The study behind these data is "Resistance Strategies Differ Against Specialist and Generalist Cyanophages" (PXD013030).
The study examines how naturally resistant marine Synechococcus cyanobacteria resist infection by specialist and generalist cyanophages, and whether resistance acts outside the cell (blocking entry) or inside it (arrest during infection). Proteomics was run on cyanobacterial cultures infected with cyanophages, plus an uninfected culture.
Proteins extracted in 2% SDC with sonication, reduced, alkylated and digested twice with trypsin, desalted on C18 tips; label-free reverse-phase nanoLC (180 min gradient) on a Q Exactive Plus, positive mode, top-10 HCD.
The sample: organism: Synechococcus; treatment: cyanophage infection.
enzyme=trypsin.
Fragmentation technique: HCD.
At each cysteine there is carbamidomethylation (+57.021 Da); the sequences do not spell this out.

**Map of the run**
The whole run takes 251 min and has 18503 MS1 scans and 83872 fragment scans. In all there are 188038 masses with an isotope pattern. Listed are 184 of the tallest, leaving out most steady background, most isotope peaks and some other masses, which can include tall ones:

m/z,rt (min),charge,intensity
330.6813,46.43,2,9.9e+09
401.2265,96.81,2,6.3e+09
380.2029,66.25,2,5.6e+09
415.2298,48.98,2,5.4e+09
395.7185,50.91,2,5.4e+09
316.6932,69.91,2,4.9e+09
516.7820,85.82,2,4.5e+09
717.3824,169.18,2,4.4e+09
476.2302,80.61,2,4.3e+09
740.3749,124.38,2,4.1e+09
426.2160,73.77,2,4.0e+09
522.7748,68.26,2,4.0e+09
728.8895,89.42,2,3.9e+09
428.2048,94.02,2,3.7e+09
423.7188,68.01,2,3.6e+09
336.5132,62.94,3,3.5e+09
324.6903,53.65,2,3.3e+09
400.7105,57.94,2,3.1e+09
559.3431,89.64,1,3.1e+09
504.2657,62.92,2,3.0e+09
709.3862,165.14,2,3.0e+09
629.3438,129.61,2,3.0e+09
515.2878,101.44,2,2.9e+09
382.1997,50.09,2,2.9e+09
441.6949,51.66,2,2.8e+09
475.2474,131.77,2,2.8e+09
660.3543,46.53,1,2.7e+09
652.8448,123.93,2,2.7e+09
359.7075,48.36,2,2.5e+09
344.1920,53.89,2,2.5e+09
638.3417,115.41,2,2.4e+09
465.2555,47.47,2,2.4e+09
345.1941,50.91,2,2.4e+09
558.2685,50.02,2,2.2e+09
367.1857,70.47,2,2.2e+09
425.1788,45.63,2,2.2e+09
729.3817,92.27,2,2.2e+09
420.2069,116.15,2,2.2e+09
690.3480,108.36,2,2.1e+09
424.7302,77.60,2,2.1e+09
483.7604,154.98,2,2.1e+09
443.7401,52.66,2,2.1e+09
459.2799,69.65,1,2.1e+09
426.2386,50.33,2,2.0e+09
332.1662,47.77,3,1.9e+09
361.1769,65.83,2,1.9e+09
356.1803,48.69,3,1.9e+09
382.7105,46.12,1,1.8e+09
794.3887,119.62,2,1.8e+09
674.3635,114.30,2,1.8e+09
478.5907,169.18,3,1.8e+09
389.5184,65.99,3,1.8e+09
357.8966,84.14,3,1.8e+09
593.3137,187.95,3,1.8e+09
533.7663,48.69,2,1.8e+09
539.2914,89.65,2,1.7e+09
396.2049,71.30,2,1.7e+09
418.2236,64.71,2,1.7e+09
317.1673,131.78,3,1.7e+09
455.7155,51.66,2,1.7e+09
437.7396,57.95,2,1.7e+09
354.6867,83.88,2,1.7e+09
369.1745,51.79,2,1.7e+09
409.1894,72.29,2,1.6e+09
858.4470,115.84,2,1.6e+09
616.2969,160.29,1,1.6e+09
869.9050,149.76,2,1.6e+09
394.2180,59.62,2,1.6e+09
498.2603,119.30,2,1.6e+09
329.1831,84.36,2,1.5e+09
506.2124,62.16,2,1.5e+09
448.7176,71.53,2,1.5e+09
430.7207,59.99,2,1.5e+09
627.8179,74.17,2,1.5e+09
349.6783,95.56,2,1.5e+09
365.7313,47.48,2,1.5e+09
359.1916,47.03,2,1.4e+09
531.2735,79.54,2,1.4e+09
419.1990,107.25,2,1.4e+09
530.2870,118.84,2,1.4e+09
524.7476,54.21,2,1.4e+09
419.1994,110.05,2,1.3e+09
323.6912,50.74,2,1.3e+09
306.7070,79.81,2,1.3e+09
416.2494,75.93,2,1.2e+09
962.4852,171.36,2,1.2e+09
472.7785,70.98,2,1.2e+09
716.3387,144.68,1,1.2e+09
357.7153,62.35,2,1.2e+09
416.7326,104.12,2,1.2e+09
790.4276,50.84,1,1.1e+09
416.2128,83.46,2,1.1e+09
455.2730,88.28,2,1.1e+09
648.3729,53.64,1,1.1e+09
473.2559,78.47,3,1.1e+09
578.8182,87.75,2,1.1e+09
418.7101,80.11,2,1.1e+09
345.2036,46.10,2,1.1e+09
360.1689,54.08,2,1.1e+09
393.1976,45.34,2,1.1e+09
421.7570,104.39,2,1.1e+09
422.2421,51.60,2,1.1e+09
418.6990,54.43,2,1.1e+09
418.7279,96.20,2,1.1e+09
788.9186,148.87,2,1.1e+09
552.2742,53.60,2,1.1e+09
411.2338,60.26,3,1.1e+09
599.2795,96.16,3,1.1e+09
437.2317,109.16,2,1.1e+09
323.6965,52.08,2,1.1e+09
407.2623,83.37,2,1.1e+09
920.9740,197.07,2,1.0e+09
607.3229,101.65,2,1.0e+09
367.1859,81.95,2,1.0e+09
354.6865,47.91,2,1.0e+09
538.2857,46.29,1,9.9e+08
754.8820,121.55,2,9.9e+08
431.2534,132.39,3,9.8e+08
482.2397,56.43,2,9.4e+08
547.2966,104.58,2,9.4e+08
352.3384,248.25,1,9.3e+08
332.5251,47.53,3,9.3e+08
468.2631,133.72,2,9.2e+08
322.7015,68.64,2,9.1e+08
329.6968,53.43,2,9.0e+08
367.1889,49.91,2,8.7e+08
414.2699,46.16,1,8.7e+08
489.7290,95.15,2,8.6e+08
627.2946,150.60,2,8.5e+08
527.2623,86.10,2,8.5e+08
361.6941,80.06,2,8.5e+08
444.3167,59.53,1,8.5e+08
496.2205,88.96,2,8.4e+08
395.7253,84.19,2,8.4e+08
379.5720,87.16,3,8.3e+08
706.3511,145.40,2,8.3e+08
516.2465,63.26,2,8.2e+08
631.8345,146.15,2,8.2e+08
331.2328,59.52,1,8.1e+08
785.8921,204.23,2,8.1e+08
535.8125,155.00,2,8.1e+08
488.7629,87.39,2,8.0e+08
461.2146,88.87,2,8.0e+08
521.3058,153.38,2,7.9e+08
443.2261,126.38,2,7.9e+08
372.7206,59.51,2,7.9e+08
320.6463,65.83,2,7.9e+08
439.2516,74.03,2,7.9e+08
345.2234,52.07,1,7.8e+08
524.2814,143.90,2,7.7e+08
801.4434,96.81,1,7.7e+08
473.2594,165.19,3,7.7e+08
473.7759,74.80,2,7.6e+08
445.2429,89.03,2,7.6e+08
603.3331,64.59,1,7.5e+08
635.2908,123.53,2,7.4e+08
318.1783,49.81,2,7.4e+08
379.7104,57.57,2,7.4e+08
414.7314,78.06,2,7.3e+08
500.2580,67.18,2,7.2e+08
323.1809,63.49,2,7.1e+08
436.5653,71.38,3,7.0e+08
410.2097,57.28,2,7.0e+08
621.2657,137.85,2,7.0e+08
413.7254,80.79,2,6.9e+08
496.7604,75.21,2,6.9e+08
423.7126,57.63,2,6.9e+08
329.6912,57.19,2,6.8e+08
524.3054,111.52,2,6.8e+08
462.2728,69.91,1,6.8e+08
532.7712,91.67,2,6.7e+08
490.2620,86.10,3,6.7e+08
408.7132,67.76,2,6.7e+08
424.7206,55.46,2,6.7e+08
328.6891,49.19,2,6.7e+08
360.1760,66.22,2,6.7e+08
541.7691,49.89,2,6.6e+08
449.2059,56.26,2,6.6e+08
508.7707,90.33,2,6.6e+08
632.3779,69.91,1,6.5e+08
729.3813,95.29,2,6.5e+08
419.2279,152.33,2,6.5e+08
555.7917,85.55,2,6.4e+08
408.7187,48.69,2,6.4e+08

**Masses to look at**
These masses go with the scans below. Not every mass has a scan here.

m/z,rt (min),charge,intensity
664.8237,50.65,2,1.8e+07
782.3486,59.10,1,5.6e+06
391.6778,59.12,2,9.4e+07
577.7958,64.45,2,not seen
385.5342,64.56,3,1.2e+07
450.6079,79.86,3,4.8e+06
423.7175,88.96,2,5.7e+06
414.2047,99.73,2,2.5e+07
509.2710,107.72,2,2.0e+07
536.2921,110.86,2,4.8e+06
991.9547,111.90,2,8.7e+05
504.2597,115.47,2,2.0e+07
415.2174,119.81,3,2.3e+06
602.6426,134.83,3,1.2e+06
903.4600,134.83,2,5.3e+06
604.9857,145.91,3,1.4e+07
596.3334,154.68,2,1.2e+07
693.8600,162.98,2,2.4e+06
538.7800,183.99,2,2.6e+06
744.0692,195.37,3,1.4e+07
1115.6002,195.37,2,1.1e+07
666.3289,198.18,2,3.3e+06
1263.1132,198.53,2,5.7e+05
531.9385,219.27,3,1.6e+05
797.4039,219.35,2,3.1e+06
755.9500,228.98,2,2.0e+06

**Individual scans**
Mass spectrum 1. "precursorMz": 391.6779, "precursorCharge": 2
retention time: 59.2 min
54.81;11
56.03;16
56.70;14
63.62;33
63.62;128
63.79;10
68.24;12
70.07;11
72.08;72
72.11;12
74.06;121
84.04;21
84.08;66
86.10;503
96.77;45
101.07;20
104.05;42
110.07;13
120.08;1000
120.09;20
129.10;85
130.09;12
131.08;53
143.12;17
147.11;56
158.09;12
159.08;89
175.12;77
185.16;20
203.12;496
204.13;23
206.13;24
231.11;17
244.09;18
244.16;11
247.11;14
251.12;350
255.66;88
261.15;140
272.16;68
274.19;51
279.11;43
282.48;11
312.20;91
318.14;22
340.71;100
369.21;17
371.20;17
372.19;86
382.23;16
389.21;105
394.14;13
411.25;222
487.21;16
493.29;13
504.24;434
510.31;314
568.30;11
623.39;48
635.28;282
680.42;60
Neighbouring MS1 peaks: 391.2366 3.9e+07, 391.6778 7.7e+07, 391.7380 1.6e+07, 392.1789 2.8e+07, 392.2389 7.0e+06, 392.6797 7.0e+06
Assignments: y1 (147.11); y2 (204.13); y3 (261.15); y4 (389.21); y5 (504.24); y6 (635.28); y6(2+) (318.14); b2 (279.11); b3 (394.14); y1-H2O (129.10); y1-NH3 (130.09); y4-H2O (371.20); y4-NH3 (372.19); y5-NH3 (487.21); a2 (251.12); int DQ (244.09); imm(Q-NH3) (84.04); imm(K-NH3) (84.08); imm(Q) (101.07); imm(M) (104.05); imm(F) (120.08)
Likeliest peptide: FMDQGGK
Confidence: 99%
Probably mixed in: TGIVHVR (2+), giving b2 (159.08); y1 (175.12); b3 (272.16); y2 (274.19); y3 (411.25); y4 (510.31); y5 (623.39); y6 (680.42)

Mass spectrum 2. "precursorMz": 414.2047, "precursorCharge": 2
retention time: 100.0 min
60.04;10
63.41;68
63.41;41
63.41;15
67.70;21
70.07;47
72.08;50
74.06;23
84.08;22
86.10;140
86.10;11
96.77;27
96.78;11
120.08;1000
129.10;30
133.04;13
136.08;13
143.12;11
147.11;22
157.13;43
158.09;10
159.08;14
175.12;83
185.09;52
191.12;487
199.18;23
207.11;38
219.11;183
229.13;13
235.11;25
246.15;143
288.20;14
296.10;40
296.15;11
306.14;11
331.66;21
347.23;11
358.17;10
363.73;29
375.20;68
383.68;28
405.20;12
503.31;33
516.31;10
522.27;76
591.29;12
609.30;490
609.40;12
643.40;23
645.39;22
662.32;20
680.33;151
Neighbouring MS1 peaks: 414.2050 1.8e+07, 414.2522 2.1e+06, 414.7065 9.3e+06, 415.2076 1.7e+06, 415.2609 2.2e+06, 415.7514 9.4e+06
Assignments: y1 (175.12); y2 (246.15); y3 (375.20); y4 (522.27); y5 (609.30); y6 (680.33); b2 (219.11); b3 (306.14); y1-NH3 (158.09); y2-NH3 (229.13); y3-NH3 (358.17); y5-H2O (591.29); y5-H2O(2+) (296.15); y6-H2O (662.32); y6-H2O(2+) (331.66); a2 (191.12); prec-H2O(2+) (405.20); int AS (159.08); int SF-CO (207.11); int SF (235.11); imm(S) (60.04); imm(F) (120.08)
Likeliest peptide: FASFEAR
Confidence: 99%

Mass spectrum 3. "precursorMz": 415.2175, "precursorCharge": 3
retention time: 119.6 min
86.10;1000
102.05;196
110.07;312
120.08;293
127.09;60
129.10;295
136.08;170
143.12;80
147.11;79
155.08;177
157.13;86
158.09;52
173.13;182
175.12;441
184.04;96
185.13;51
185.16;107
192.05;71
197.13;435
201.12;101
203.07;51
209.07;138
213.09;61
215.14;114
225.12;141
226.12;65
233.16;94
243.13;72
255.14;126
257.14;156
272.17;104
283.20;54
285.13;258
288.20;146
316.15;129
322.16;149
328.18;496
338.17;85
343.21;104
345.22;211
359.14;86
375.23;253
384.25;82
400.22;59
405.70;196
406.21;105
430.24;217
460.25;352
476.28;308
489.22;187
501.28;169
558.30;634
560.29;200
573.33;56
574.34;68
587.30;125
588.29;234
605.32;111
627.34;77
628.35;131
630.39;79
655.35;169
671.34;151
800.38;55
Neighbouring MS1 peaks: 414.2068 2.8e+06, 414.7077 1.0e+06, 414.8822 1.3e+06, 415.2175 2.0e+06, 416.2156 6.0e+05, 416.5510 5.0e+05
Assignments: y1 (175.12); y2 (272.17); y3 (343.21); y4 (430.24); y5 (501.28); y6 (558.30); y7 (655.35); y7(2+) (328.18); b2 (285.13); b4 (489.22); b5 (588.29); y1-NH3 (158.09); y2-NH3 (255.14); a2 (257.14); a5 (560.29); int PGA (226.12); imm(H) (110.07); imm(F) (120.08)
Likeliest peptide: HFFGVPGASAPR picked at isotope +1
Confidence: 99%

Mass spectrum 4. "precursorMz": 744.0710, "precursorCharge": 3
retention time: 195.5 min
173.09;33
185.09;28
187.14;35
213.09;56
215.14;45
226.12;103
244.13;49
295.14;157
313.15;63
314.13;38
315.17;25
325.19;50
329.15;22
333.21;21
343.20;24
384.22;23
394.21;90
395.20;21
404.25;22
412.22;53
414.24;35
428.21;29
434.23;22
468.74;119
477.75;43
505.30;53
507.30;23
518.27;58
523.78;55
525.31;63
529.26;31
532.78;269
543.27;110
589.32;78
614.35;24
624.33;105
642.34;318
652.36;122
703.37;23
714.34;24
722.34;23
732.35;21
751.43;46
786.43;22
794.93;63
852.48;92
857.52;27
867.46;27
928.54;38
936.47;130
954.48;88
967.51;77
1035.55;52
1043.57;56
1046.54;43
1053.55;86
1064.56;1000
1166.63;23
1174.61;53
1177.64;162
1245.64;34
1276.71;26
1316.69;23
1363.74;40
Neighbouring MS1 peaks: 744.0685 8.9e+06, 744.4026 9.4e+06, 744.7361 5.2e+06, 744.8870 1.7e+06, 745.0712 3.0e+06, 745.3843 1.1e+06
Assignments: y3 (333.21); y4 (404.25); y5 (505.30); y6 (652.36); y7 (751.43); y8 (852.48); y9 (967.51); y10 (1064.56); y10(2+) (532.78); y11 (1177.64); y11(2+) (589.32); y12 (1276.71); y13 (1363.74); y15(2+) (794.93); b2 (215.14); b3 (343.20); b4 (414.24); b5 (543.27); b6 (642.34); b8 (867.46); b9 (954.48); b10 (1053.55); b11 (1166.63); y10-H2O (1046.54); y10-H2O(2+) (523.78); b3-H2O (325.19); b6-H2O (624.33); b9-H2O (936.47); b10-H2O (1035.55); a2 (187.14); a6 (614.35); int TA (173.09); int PD-CO (185.09); int PD (213.09); int PQ (226.12); int PQS-H2O (295.14); int PQS (313.15); int PDT (314.13); int QSV (315.17); int QAE (329.15); int VPQS (412.22); int QAEV (428.21)
Likeliest peptide: LTQAEVPQSVLPDTVFTASVK
Confidence: 99%

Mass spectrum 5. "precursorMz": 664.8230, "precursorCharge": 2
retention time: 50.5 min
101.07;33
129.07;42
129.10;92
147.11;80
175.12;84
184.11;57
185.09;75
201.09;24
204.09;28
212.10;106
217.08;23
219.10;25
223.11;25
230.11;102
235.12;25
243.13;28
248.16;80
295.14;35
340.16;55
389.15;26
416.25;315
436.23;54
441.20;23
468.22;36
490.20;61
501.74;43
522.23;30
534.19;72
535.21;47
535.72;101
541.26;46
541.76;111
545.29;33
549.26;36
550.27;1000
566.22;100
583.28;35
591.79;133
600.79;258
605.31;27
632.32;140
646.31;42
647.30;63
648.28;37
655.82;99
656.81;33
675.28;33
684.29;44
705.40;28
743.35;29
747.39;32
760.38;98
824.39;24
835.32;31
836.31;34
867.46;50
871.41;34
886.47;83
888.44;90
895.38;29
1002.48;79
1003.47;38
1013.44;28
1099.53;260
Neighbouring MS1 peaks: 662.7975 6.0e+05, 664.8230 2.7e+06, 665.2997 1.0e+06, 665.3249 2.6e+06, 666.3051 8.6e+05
Assignments: y1 (147.11); y2 (248.16); y4 (416.25); y5 (545.29); y6 (632.32); y7 (760.38); y8 (888.44); y9 (1002.48); y9(2+) (501.74); y10 (1099.53); y10(2+) (550.27); y11(2+) (600.79); b2 (129.07); b3 (230.11); b5 (441.20); y1-H2O (129.10); y7-NH3 (743.35); y8-NH3 (871.41); y10-H2O(2+) (541.26); y10-NH3(2+) (541.76); y11-H2O(2+) (591.79); b3-H2O (212.10); b9-H2O (895.38); a2 (101.07); prec-H2O(2+) (655.82); int SE (217.08); int PNQ (340.16); int PNQQ (468.22); int PNQQSE (684.29)
Likeliest peptide: GATPNQQSEPATK
Confidence: 99%

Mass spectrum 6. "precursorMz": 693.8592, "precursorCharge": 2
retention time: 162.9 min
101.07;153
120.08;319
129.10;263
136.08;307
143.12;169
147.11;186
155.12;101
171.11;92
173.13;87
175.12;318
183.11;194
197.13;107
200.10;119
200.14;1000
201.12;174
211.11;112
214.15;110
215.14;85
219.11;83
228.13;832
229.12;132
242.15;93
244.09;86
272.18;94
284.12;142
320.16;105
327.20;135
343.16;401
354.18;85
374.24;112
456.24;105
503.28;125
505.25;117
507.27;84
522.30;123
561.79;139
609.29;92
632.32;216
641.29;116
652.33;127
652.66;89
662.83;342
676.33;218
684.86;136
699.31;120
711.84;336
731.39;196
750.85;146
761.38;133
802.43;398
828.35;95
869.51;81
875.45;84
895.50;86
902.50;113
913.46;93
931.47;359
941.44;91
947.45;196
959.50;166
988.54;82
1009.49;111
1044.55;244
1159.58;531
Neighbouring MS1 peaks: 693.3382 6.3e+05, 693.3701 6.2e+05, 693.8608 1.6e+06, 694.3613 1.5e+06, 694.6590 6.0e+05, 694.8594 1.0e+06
Assignments: y1 (147.11); y4 (374.24); y5 (503.28); y6 (632.32); y7 (731.39); y8 (802.43); y9 (931.47); y10 (1044.55); y11 (1159.58); b2 (228.13); b3 (343.16); b4 (456.24); y1-H2O (129.10); y9-H2O (913.46); b2-NH3 (211.11); a2 (200.14); int AV-CO (143.12); int AV (171.11); int LD-CO (201.12); int LD (229.12)
Likeliest peptide: NLDLEAVEEGAVK
Confidence: 99%

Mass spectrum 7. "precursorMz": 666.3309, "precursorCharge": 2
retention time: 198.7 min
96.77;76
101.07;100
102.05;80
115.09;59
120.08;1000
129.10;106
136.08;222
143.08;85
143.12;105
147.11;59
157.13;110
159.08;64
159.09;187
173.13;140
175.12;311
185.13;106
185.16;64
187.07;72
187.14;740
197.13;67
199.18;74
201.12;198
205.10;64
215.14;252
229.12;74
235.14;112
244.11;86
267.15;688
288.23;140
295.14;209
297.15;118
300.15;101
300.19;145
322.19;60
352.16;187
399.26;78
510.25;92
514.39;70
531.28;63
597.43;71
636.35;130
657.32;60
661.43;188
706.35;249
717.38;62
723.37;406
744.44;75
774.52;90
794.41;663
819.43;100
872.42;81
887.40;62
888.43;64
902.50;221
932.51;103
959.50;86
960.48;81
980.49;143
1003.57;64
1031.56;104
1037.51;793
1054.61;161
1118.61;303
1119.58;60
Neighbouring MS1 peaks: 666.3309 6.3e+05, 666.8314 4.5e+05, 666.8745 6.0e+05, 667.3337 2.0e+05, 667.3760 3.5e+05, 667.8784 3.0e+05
Assignments: y1 (175.12); y2 (322.19); y5 (636.35); y6 (723.37); y7 (794.41); y8 (980.49); y9 (1037.51); b2 (295.14); b3 (352.16); y6-NH3 (706.35); a2 (267.15); prec-H2O(2+) (657.32); int AS (159.08); int FG (205.10); int GW (244.11); imm(Q) (101.07); imm(F) (120.08); imm(W) (159.09)
Likeliest peptide: FFGWASSQVFR
Confidence: 99%

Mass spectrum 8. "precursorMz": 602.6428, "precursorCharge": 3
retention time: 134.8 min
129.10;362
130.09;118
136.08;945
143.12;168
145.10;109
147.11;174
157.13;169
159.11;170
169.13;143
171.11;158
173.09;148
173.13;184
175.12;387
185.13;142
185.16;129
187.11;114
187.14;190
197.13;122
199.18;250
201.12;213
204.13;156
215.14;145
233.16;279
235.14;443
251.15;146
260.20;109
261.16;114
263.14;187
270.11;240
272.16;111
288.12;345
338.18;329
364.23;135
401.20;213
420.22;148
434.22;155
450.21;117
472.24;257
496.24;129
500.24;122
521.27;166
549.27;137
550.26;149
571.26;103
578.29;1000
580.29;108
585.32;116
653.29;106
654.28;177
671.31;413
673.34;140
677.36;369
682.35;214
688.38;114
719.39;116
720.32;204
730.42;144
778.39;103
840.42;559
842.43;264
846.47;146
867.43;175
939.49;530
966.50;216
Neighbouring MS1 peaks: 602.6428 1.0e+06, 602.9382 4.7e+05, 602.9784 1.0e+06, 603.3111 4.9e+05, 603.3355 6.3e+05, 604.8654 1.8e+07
Assignments: y1 (175.12); y5 (521.27); y6 (578.29); y7 (677.36); y8 (840.42); y9 (939.49); b6 (500.24); b8 (671.31); b10 (867.43); b11 (966.50); b8-H2O (653.29); b8-NH3 (654.28); imm(Y) (136.08)
Likeliest peptide: SGAQGVGNPVVYVGSTTGR
Confidence: 90%

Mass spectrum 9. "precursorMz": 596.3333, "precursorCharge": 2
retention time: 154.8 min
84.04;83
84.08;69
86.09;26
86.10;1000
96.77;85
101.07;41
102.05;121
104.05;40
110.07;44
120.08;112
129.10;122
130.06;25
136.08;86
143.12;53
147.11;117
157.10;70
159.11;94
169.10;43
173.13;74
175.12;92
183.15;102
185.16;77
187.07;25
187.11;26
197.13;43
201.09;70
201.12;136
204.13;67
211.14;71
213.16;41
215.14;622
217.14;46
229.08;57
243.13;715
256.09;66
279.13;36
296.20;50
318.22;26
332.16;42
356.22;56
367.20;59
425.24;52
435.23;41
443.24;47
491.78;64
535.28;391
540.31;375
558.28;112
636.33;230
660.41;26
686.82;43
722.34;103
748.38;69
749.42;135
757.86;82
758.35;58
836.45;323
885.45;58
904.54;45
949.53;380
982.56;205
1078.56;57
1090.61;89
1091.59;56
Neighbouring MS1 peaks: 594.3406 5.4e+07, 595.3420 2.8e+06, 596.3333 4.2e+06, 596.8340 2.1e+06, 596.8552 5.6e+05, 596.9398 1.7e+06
Assignments: y1 (147.11); y2 (204.13); y3 (367.20); y5 (535.28); y6 (636.33); y7 (749.42); y8 (836.45); y9 (949.53); b2 (243.13); b3 (356.22); y1-H2O (129.10); y2-NH3 (187.11); b4-H2O (425.24); a2 (215.14); int PA (169.10); int LS-CO (173.13); int LS (201.12); int PAY (332.16); imm(E-H2O) (84.04); imm(K-NH3) (84.08); imm(L/I) (86.10); imm(E) (102.05); imm(Y) (136.08)
Likeliest peptide: LELSLTPAYGK
Confidence: 99%

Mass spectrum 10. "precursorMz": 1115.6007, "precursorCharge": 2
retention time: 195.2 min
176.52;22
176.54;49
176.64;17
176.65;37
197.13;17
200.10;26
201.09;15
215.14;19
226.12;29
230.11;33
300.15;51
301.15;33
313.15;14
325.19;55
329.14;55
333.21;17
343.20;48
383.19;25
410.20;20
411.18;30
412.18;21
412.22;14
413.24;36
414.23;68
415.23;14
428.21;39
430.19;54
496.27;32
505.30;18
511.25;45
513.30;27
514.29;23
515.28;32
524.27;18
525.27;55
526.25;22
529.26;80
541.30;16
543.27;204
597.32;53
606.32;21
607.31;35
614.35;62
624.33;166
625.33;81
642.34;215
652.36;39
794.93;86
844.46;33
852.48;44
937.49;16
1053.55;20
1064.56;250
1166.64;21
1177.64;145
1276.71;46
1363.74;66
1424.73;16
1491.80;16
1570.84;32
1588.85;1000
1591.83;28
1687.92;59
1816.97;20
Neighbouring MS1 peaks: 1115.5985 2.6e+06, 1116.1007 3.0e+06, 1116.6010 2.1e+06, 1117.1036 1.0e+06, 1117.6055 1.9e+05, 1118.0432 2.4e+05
The same neutral mass as scan 4, at another charge and at about the same time. The peaks in common include that scan's y5, y6, y8, y10, y11, y12, y13 and y15(2+).
Assignments: y3 (333.21); y5 (505.30); y6 (652.36); y8 (852.48); y10 (1064.56); y11 (1177.64); y12 (1276.71); y13 (1363.74); y14 (1491.80); y15 (1588.85); y15(2+) (794.93); y16 (1687.92); y16(2+) (844.46); y17 (1816.97); b2 (215.14); b3 (343.20); b4 (414.23); b5 (543.27); b6 (642.34); b10 (1053.55); b11 (1166.64); y10-NH3(2+) (524.27); y15-H2O (1570.84); b2-H2O (197.13); b3-H2O (325.19); b5-H2O (525.27); b5-NH3 (526.25); b6-H2O (624.33); a5 (515.28); a6 (614.35); int QA (200.10); int AE (201.09); int PQ (226.12); int TQ (230.11); int AEV (300.15); int TQA (301.15); int PQS (313.15); int QAE (329.14); int VPQS (412.22); int QAEV (428.21); int TQAE (430.19)
Likeliest peptide: LTQAEVPQSVLPDTVFTASVK
Confidence: 99%

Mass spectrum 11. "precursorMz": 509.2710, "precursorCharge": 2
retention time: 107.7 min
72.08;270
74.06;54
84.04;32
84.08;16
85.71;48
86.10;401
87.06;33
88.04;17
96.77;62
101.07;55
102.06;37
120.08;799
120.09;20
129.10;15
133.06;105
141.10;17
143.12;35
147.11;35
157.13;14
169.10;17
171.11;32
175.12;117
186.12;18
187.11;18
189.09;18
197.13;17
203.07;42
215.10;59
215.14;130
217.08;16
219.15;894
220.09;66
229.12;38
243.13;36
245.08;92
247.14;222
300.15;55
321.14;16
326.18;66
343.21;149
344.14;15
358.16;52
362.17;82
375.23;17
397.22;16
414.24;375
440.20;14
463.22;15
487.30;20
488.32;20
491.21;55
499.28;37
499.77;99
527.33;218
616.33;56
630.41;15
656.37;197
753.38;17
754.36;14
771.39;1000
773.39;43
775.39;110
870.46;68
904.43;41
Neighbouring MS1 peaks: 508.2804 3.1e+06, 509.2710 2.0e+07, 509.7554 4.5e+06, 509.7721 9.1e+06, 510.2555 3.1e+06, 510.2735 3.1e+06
Assignments: y1 (175.12); y3 (343.21); y4 (414.24); y5 (527.33); y6 (656.37); y7 (771.39); y8 (870.46); b2 (247.14); b3 (362.17); b4 (491.21); y3-NH3 (326.18); y4-NH3 (397.22); y7-H2O (753.38); a2 (219.15); a4 (463.22); int AP-CO (141.10); int AP (169.10); int VD-CO (187.11); int VD (215.10); int EI-CO (215.14); int DE-CO (217.08); int EI (243.13); int DE (245.08); int VDE (344.14); int DEI (358.16); imm(V) (72.08); imm(E-H2O) (84.04); imm(L/I) (86.10); imm(D) (88.04); imm(E) (102.06); imm(F) (120.08)
Likeliest peptide: FVDEIAPAR
Confidence: 99%

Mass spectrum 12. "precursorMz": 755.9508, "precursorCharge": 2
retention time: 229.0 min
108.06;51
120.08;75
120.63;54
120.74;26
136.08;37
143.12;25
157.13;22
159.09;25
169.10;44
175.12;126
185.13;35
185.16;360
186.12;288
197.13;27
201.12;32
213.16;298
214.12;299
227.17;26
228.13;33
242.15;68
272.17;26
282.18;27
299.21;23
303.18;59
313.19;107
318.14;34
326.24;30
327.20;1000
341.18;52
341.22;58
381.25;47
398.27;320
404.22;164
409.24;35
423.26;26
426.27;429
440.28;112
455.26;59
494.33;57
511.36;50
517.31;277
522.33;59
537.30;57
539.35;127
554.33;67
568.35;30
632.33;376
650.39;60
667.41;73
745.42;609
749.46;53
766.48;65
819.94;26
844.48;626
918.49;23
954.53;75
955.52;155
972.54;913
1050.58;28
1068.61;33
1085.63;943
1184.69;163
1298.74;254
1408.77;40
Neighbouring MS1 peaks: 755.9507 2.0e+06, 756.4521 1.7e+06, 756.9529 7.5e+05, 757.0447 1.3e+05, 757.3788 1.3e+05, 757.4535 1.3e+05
Assignments: y1 (175.12); y2 (303.18); y3 (404.22); y4 (517.31); y5 (632.33); y6 (745.42); y7 (844.48); y8 (972.54); y9 (1085.63); y10 (1184.69); y11 (1298.74); b2 (213.16); b3 (327.20); b4 (426.27); b5 (539.35); b6 (667.41); b7 (766.48); y8-H2O (954.53); y8-NH3 (955.52); y9-NH3 (1068.61); b4-NH3 (409.24); b5-NH3 (522.33); b6-NH3 (650.39); b7-NH3 (749.46); a2 (185.16); a3 (299.21); a4 (398.27); a5 (511.36); int VN-CO (186.12); int VN (214.12); int QV (228.13); int LQ (242.15); int VNV (313.19); int VLQ (341.22); int VLQV (440.28); int NVLQ (455.26)
Likeliest peptide: LVNVLQVLDLTQR
Confidence: 99%

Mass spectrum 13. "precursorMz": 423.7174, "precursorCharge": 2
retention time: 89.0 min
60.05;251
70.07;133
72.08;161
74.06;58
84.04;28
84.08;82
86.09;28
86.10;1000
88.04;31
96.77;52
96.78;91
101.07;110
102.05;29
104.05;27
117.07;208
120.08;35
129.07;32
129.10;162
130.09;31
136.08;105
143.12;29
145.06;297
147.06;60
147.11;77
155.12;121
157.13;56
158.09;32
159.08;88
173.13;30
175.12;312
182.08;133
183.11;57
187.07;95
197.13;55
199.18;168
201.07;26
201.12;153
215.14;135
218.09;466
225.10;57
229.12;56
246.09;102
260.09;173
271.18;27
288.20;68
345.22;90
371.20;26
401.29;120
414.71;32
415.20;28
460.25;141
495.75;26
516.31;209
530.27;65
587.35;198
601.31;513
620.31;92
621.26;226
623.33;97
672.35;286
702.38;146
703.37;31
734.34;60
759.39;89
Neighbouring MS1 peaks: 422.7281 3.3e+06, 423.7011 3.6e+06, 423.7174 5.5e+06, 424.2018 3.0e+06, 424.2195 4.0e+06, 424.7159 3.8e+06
Assignments: y1 (175.12); y2 (288.20); y3 (401.29); y4 (516.31); y5 (587.35); y6 (702.38); y7 (759.39); b2 (145.06); b3 (260.09); y1-NH3 (158.09); y2-NH3 (271.18); y7-H2O(2+) (371.20); a1 (60.05); a2 (117.07); prec-H2O(2+) (414.71); imm(L/I) (86.10); imm(D) (88.04)
Likeliest peptide: SGDADLLR
Confidence: 99%

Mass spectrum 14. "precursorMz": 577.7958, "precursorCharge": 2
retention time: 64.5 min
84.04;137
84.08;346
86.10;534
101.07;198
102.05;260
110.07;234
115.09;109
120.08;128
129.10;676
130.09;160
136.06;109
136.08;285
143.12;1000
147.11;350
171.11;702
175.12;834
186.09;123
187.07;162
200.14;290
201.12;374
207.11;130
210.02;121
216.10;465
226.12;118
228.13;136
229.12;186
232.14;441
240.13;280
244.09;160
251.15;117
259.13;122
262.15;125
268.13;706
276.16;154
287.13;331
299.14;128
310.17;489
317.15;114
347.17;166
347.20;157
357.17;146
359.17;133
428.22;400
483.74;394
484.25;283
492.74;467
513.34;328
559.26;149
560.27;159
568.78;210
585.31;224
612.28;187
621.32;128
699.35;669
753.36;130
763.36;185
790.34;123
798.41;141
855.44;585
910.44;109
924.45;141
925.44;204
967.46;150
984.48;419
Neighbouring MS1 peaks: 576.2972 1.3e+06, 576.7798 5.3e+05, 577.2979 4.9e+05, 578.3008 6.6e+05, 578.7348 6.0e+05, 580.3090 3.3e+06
Assignments: y1 (175.12); y2 (276.16); y5 (585.31); y6 (699.35); y7 (798.41); y8 (855.44); y8(2+) (428.22); y9 (984.48); y9(2+) (492.74); b2 (171.11); b4 (357.17); y9-NH3 (967.46); y9-H2O(2+) (483.74); a2 (143.12); imm(E-H2O) (84.04); imm(L/I) (86.10); imm(E) (102.05); imm(H) (110.07)
Likeliest peptide: GLEGVNTHATR
Confidence: 99%

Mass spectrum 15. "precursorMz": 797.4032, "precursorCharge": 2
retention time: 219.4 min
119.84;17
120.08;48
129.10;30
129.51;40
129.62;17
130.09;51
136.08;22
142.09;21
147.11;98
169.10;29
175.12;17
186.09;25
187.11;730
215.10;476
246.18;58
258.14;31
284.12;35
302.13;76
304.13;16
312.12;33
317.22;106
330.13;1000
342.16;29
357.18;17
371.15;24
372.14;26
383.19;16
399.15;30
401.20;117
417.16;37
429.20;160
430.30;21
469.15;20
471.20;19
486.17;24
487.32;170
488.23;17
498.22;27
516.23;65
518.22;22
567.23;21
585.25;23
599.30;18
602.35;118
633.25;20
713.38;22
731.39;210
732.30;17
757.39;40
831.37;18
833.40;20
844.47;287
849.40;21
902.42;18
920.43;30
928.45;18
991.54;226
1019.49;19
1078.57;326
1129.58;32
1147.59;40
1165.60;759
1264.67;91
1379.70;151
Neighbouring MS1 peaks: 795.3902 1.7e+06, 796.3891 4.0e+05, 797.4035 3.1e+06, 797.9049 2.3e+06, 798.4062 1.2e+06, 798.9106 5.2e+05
Assignments: y1 (147.11); y2 (246.18); y3 (317.22); y4 (430.30); y5 (487.32); y6 (602.35); y7 (731.39); y8 (844.47); y9 (991.54); y10 (1078.57); y11 (1165.60); y12 (1264.67); y13 (1379.70); b2 (215.10); b3 (330.13); b4 (429.20); b5 (516.23); y1-H2O (129.10); y1-NH3 (130.09); y7-H2O (713.38); y11-H2O (1147.59); b3-H2O (312.12); b5-H2O (498.22); b6-H2O (585.25); a2 (187.11); a3 (302.13); a4 (401.20); a5 (488.23); int DGLA (357.18); imm(F) (120.08)
Likeliest peptide: DVDVSSFLEDGLAVK
Confidence: 99%

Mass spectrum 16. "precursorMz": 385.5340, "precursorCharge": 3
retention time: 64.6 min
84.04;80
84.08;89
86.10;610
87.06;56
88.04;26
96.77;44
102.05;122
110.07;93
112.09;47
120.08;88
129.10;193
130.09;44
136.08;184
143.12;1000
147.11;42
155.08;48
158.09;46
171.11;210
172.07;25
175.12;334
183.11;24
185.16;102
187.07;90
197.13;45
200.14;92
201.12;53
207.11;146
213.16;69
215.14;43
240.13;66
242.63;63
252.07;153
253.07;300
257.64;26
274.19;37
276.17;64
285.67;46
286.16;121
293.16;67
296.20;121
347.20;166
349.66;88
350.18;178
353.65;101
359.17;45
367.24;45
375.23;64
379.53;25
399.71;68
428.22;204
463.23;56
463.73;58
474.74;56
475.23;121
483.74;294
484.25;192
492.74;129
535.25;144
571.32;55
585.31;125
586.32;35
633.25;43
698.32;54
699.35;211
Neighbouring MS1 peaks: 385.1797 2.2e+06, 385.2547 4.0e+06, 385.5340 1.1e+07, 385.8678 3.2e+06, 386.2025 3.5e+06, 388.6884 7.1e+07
The same neutral mass as scan 14, in a different charge state and at about the same time. Recurring here: scan 14's b2, y1, y2, y5, y6, y8(2+) and y9(2+).
Assignments: y1 (175.12); y2 (276.17); y3 (347.20); y4(2+) (242.63); y5 (585.31); y5(2+) (293.16); y6 (699.35); y6(2+) (350.18); y7(2+) (399.71); y8(2+) (428.22); y9(2+) (492.74); b2 (171.11); y1-NH3 (158.09); y9-H2O(2+) (483.74); a2 (143.12); prec-H2O(3+) (379.53); int EG (187.07); imm(E-H2O) (84.04); imm(L/I) (86.10); imm(N) (87.06); imm(E) (102.05); imm(H) (110.07); imm(R-NH3) (112.09)
Likeliest peptide: GLEGVNTHATR
Confidence: 99%

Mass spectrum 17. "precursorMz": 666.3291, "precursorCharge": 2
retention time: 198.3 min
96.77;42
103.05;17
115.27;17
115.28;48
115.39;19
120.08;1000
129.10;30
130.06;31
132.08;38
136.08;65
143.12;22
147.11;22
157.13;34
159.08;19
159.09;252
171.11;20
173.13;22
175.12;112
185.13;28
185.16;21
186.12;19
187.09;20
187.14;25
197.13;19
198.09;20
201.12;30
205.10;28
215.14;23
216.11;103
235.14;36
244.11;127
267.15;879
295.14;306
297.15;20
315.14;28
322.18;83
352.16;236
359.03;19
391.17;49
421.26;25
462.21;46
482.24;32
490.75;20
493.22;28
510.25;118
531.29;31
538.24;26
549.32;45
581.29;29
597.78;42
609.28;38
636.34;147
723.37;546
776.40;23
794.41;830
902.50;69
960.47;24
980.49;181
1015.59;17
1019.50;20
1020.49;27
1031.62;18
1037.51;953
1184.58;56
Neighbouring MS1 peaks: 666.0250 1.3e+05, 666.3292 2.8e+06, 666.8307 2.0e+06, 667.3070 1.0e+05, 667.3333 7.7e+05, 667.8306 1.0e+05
Same precursor as scan 7 and at about the same time. Recurring here: that scan's b3, y1, y2, y5, y6, y7, y8 and y9.
Assignments: y1 (175.12); y2 (322.18); y3 (421.26); y4 (549.32); y5 (636.34); y6 (723.37); y7 (794.41); y8 (980.49); y8(2+) (490.75); y9 (1037.51); y10 (1184.58); b2 (295.14); b3 (352.16); b4 (538.24); b5 (609.28); y7-H2O (776.40); y8-NH3(2+) (482.24); y9-H2O (1019.50); y9-NH3 (1020.49); a2 (267.15); a4 (510.25); int AS (159.08); int FG (205.10); int GW-CO (216.11); int GW (244.11); int GWA (315.14); int FGW (391.17); int FGWA (462.21); imm(F) (120.08); imm(W) (159.09)
Likeliest peptide: FFGWASSQVFR
Confidence: 99%

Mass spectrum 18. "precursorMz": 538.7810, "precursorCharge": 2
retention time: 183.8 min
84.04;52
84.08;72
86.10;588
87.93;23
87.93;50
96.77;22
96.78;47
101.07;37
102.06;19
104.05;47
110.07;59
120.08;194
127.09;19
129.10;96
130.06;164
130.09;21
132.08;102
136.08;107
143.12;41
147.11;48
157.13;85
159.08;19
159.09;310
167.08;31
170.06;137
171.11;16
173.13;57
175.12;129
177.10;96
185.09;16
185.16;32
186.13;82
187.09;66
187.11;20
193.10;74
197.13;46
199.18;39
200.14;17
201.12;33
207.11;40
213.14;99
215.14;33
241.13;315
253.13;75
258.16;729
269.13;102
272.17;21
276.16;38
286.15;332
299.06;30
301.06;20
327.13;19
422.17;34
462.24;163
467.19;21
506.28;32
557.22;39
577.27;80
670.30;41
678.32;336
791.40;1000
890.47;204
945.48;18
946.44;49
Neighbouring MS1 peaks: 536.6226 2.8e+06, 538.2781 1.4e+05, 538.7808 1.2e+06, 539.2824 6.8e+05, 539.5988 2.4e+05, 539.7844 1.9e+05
Assignments: y1 (175.12); y2 (276.16); y3 (462.24); y4 (577.27); y5 (678.32); y6 (791.40); y7 (890.47); b2 (286.15); a2 (258.16); int IT-H2O (197.13); int IT (215.14); imm(L/I) (86.10); imm(W) (159.09)
Likeliest peptide: WVITDWTR
Confidence: 99%

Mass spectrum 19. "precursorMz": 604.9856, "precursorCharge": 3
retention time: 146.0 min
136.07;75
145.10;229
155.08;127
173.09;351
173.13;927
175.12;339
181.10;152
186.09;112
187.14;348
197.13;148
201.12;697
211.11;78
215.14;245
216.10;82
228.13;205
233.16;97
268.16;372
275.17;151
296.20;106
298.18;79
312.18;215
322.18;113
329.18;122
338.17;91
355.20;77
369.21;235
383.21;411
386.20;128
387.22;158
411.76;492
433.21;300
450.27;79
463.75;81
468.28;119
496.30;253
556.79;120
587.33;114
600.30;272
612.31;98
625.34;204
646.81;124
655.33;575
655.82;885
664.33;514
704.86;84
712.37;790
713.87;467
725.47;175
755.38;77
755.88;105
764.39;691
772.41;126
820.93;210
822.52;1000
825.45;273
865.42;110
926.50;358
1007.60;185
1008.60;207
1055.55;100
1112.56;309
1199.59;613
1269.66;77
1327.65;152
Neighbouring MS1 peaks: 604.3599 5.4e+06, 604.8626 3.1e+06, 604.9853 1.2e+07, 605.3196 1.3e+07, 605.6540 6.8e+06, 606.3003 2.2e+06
Assignments: y1 (175.12); y2 (312.18); y3 (383.21); y4 (496.30); y5 (625.34); y6 (712.37); y7 (825.45); y8 (926.50); y8(2+) (463.75); y9 (1055.55); y10 (1112.56); y10(2+) (556.79); y11 (1199.59); y11(2+) (600.30); y12 (1327.65); y12(2+) (664.33); y13(2+) (713.87); y14(2+) (764.39); y15(2+) (820.93); b2 (173.09); b4 (387.22); y12-H2O(2+) (655.33); y12-NH3(2+) (655.82); y13-H2O(2+) (704.86); y14-H2O(2+) (755.38); b2-H2O (155.08); b3-H2O (268.16); b4-H2O (369.21); b5-H2O (468.28); a2 (145.10); int TV-CO (173.13); int TI-CO (187.14); int TI-H2O (197.13); int TV (201.12); int TI (215.14); int QS (216.10); int VQ (228.13); int IAH (322.18); int TVQ (329.18); y14-H2O(2+) M+1 (755.88)
Likeliest peptide: ATITVQSGETLSEIAHR
Confidence: 99%

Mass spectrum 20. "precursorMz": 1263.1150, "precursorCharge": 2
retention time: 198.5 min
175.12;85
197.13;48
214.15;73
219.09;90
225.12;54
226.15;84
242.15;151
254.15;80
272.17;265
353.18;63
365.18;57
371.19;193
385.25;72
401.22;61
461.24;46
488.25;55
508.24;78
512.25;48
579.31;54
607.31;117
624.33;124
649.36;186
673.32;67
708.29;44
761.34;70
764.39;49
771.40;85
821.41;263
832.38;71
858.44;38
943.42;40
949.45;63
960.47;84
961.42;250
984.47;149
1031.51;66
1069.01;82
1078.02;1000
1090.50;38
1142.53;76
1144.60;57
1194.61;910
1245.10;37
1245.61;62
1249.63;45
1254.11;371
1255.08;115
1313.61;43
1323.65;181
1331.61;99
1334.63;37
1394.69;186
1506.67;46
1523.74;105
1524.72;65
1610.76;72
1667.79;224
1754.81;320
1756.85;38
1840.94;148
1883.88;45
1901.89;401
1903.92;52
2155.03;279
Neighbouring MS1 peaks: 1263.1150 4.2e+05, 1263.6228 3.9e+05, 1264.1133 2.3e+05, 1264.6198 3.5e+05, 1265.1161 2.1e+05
Assignments: y1 (175.12); y2 (272.17); y3 (385.25); y5 (649.36); y6 (764.39); y7 (821.41); y8 (984.47); y10 (1194.61); y11 (1323.65); y12 (1394.69); y13 (1523.74); y14 (1610.76); y15 (1667.79); y16 (1754.81); y17 (1901.89); y20 (2155.03); y20(2+) (1078.02); y21(2+) (1142.53); b2 (242.15); b3 (371.19); b6 (624.33); b7 (771.40); b8 (858.44); b13 (1331.61); y17-H2O (1883.88); y20-H2O(2+) (1069.01); b2-NH3 (225.12); b3-H2O (353.18); b5-NH3 (508.24); b6-NH3 (607.31); b15-NH3 (1524.72); a2 (214.15); prec-H2O(2+) (1254.11); int PGV (254.15); int PGVF (401.22); int PGVFS (488.25)
Likeliest peptide: QLEPGVFSGSEAEPLYGDTYLPR
Confidence: 99%

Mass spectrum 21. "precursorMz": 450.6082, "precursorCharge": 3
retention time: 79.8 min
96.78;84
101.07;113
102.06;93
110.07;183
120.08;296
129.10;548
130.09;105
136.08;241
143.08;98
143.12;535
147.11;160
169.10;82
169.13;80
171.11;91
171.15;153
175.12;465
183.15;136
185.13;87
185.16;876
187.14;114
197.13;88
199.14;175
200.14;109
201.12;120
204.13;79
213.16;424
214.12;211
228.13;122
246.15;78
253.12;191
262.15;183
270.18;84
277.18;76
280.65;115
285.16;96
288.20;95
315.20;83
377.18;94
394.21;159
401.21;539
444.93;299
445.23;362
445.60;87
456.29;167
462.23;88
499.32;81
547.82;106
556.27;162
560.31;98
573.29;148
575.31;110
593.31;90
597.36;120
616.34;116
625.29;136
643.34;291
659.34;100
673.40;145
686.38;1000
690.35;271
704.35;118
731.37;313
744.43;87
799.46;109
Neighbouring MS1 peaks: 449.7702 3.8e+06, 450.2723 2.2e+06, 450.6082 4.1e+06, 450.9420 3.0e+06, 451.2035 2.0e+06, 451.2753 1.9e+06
Assignments: y1 (175.12); y10(2+) (547.82); y11(2+) (597.36); b4 (456.29); b5(2+) (277.18); b2-NH3(2+) (120.08); prec-NH3(3+) (444.93); imm(Q) (101.07)
Likeliest peptide: RVTVPLAQRPGR
Confidence: 65%

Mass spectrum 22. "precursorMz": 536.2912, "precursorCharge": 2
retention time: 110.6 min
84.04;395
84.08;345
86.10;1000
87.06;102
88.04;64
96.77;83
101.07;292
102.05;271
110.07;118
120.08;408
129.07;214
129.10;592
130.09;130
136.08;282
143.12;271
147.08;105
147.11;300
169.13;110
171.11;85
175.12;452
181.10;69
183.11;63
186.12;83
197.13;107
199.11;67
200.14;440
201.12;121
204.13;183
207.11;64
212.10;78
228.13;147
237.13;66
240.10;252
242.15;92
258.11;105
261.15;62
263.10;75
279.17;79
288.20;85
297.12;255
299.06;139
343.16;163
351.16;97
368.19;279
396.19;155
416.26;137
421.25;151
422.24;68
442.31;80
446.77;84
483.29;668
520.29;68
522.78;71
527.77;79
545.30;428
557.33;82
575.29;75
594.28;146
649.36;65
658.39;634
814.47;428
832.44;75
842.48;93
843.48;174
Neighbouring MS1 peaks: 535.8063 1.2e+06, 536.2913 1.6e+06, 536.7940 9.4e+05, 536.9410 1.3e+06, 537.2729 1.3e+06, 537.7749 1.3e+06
Assignments: y1 (175.12); y2 (288.20); y3 (416.26); y4 (545.30); y5 (658.39); y7 (814.47); b2 (258.11); b2-H2O (240.10); b3-H2O (297.12); b4-H2O (396.19); a1 (102.05); imm(E-H2O) (84.04); imm(L/I) (86.10); imm(Q) (101.07)
Likeliest peptide: EQGVIEQLR
Confidence: 99%

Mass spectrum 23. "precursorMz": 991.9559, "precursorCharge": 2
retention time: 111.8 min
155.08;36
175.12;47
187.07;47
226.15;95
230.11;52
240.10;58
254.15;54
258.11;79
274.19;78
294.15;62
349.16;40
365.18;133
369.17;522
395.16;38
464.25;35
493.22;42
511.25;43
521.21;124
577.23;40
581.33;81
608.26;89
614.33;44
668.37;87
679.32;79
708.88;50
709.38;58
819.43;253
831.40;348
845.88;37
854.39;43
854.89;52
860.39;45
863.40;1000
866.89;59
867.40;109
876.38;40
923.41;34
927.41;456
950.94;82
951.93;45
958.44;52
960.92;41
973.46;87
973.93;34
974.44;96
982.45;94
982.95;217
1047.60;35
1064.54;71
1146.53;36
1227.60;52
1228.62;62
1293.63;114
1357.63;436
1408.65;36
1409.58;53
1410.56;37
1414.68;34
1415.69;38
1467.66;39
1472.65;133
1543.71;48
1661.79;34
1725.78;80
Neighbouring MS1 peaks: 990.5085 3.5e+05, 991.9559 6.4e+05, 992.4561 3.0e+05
Assignments: y2 (294.15); y3 (365.18); y4 (464.25); y8 (958.44); y10 (1146.53); y12 (1357.63); y12(2+) (679.32); y13 (1472.65); y16 (1725.78); y16(2+) (863.40); b2 (258.11); b5 (511.25); y12-CH4SO (1293.63); y13-CH4SO (1408.65); y16-CH4SO (1661.79); y16-CH4SO(2+) (831.40); y16-H2O(2+) (854.39); y16-NH3(2+) (854.89); b2-H2O (240.10); b4-NH3 (395.16); b6-H2O (608.26); a2 (230.11); prec-H2O(2+) (982.95); int PG (155.08); int PGV (254.15); int PGVD (369.17)
Likeliest peptide: QEPGVDPNSTTETYVAM(+15.99)K
Confidence: 90%

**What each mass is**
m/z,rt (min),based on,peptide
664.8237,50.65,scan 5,GATPNQQSEPATK
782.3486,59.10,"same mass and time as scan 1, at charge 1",FMDQGGK
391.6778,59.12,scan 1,FMDQGGK
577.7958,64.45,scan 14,GLEGVNTHATR
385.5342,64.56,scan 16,GLEGVNTHATR
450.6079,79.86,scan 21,RVTVPLAQRPGR (uncertain)
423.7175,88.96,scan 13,SGDADLLR
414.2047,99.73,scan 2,FASFEAR
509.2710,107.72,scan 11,FVDEIAPAR
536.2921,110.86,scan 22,EQGVIEQLR
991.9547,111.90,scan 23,QEPGVDPNSTTETYVAM(+15.99)K
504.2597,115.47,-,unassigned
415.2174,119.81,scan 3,HFFGVPGASAPR picked at isotope +1
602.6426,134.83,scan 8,SGAQGVGNPVVYVGSTTGR
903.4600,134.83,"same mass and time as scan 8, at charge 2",SGAQGVGNPVVYVGSTTGR
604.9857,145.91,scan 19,ATITVQSGETLSEIAHR
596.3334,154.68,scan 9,LELSLTPAYGK
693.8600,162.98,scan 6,NLDLEAVEEGAVK
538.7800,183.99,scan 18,WVITDWTR
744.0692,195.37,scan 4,LTQAEVPQSVLPDTVFTASVK
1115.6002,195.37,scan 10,LTQAEVPQSVLPDTVFTASVK
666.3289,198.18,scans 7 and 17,FFGWASSQVFR
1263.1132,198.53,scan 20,QLEPGVFSGSEAEPLYGDTYLPR
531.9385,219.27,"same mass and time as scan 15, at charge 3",DVDVSSFLEDGLAVK
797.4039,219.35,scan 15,DVDVSSFLEDGLAVK
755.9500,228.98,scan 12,LVNVLQVLDLTQR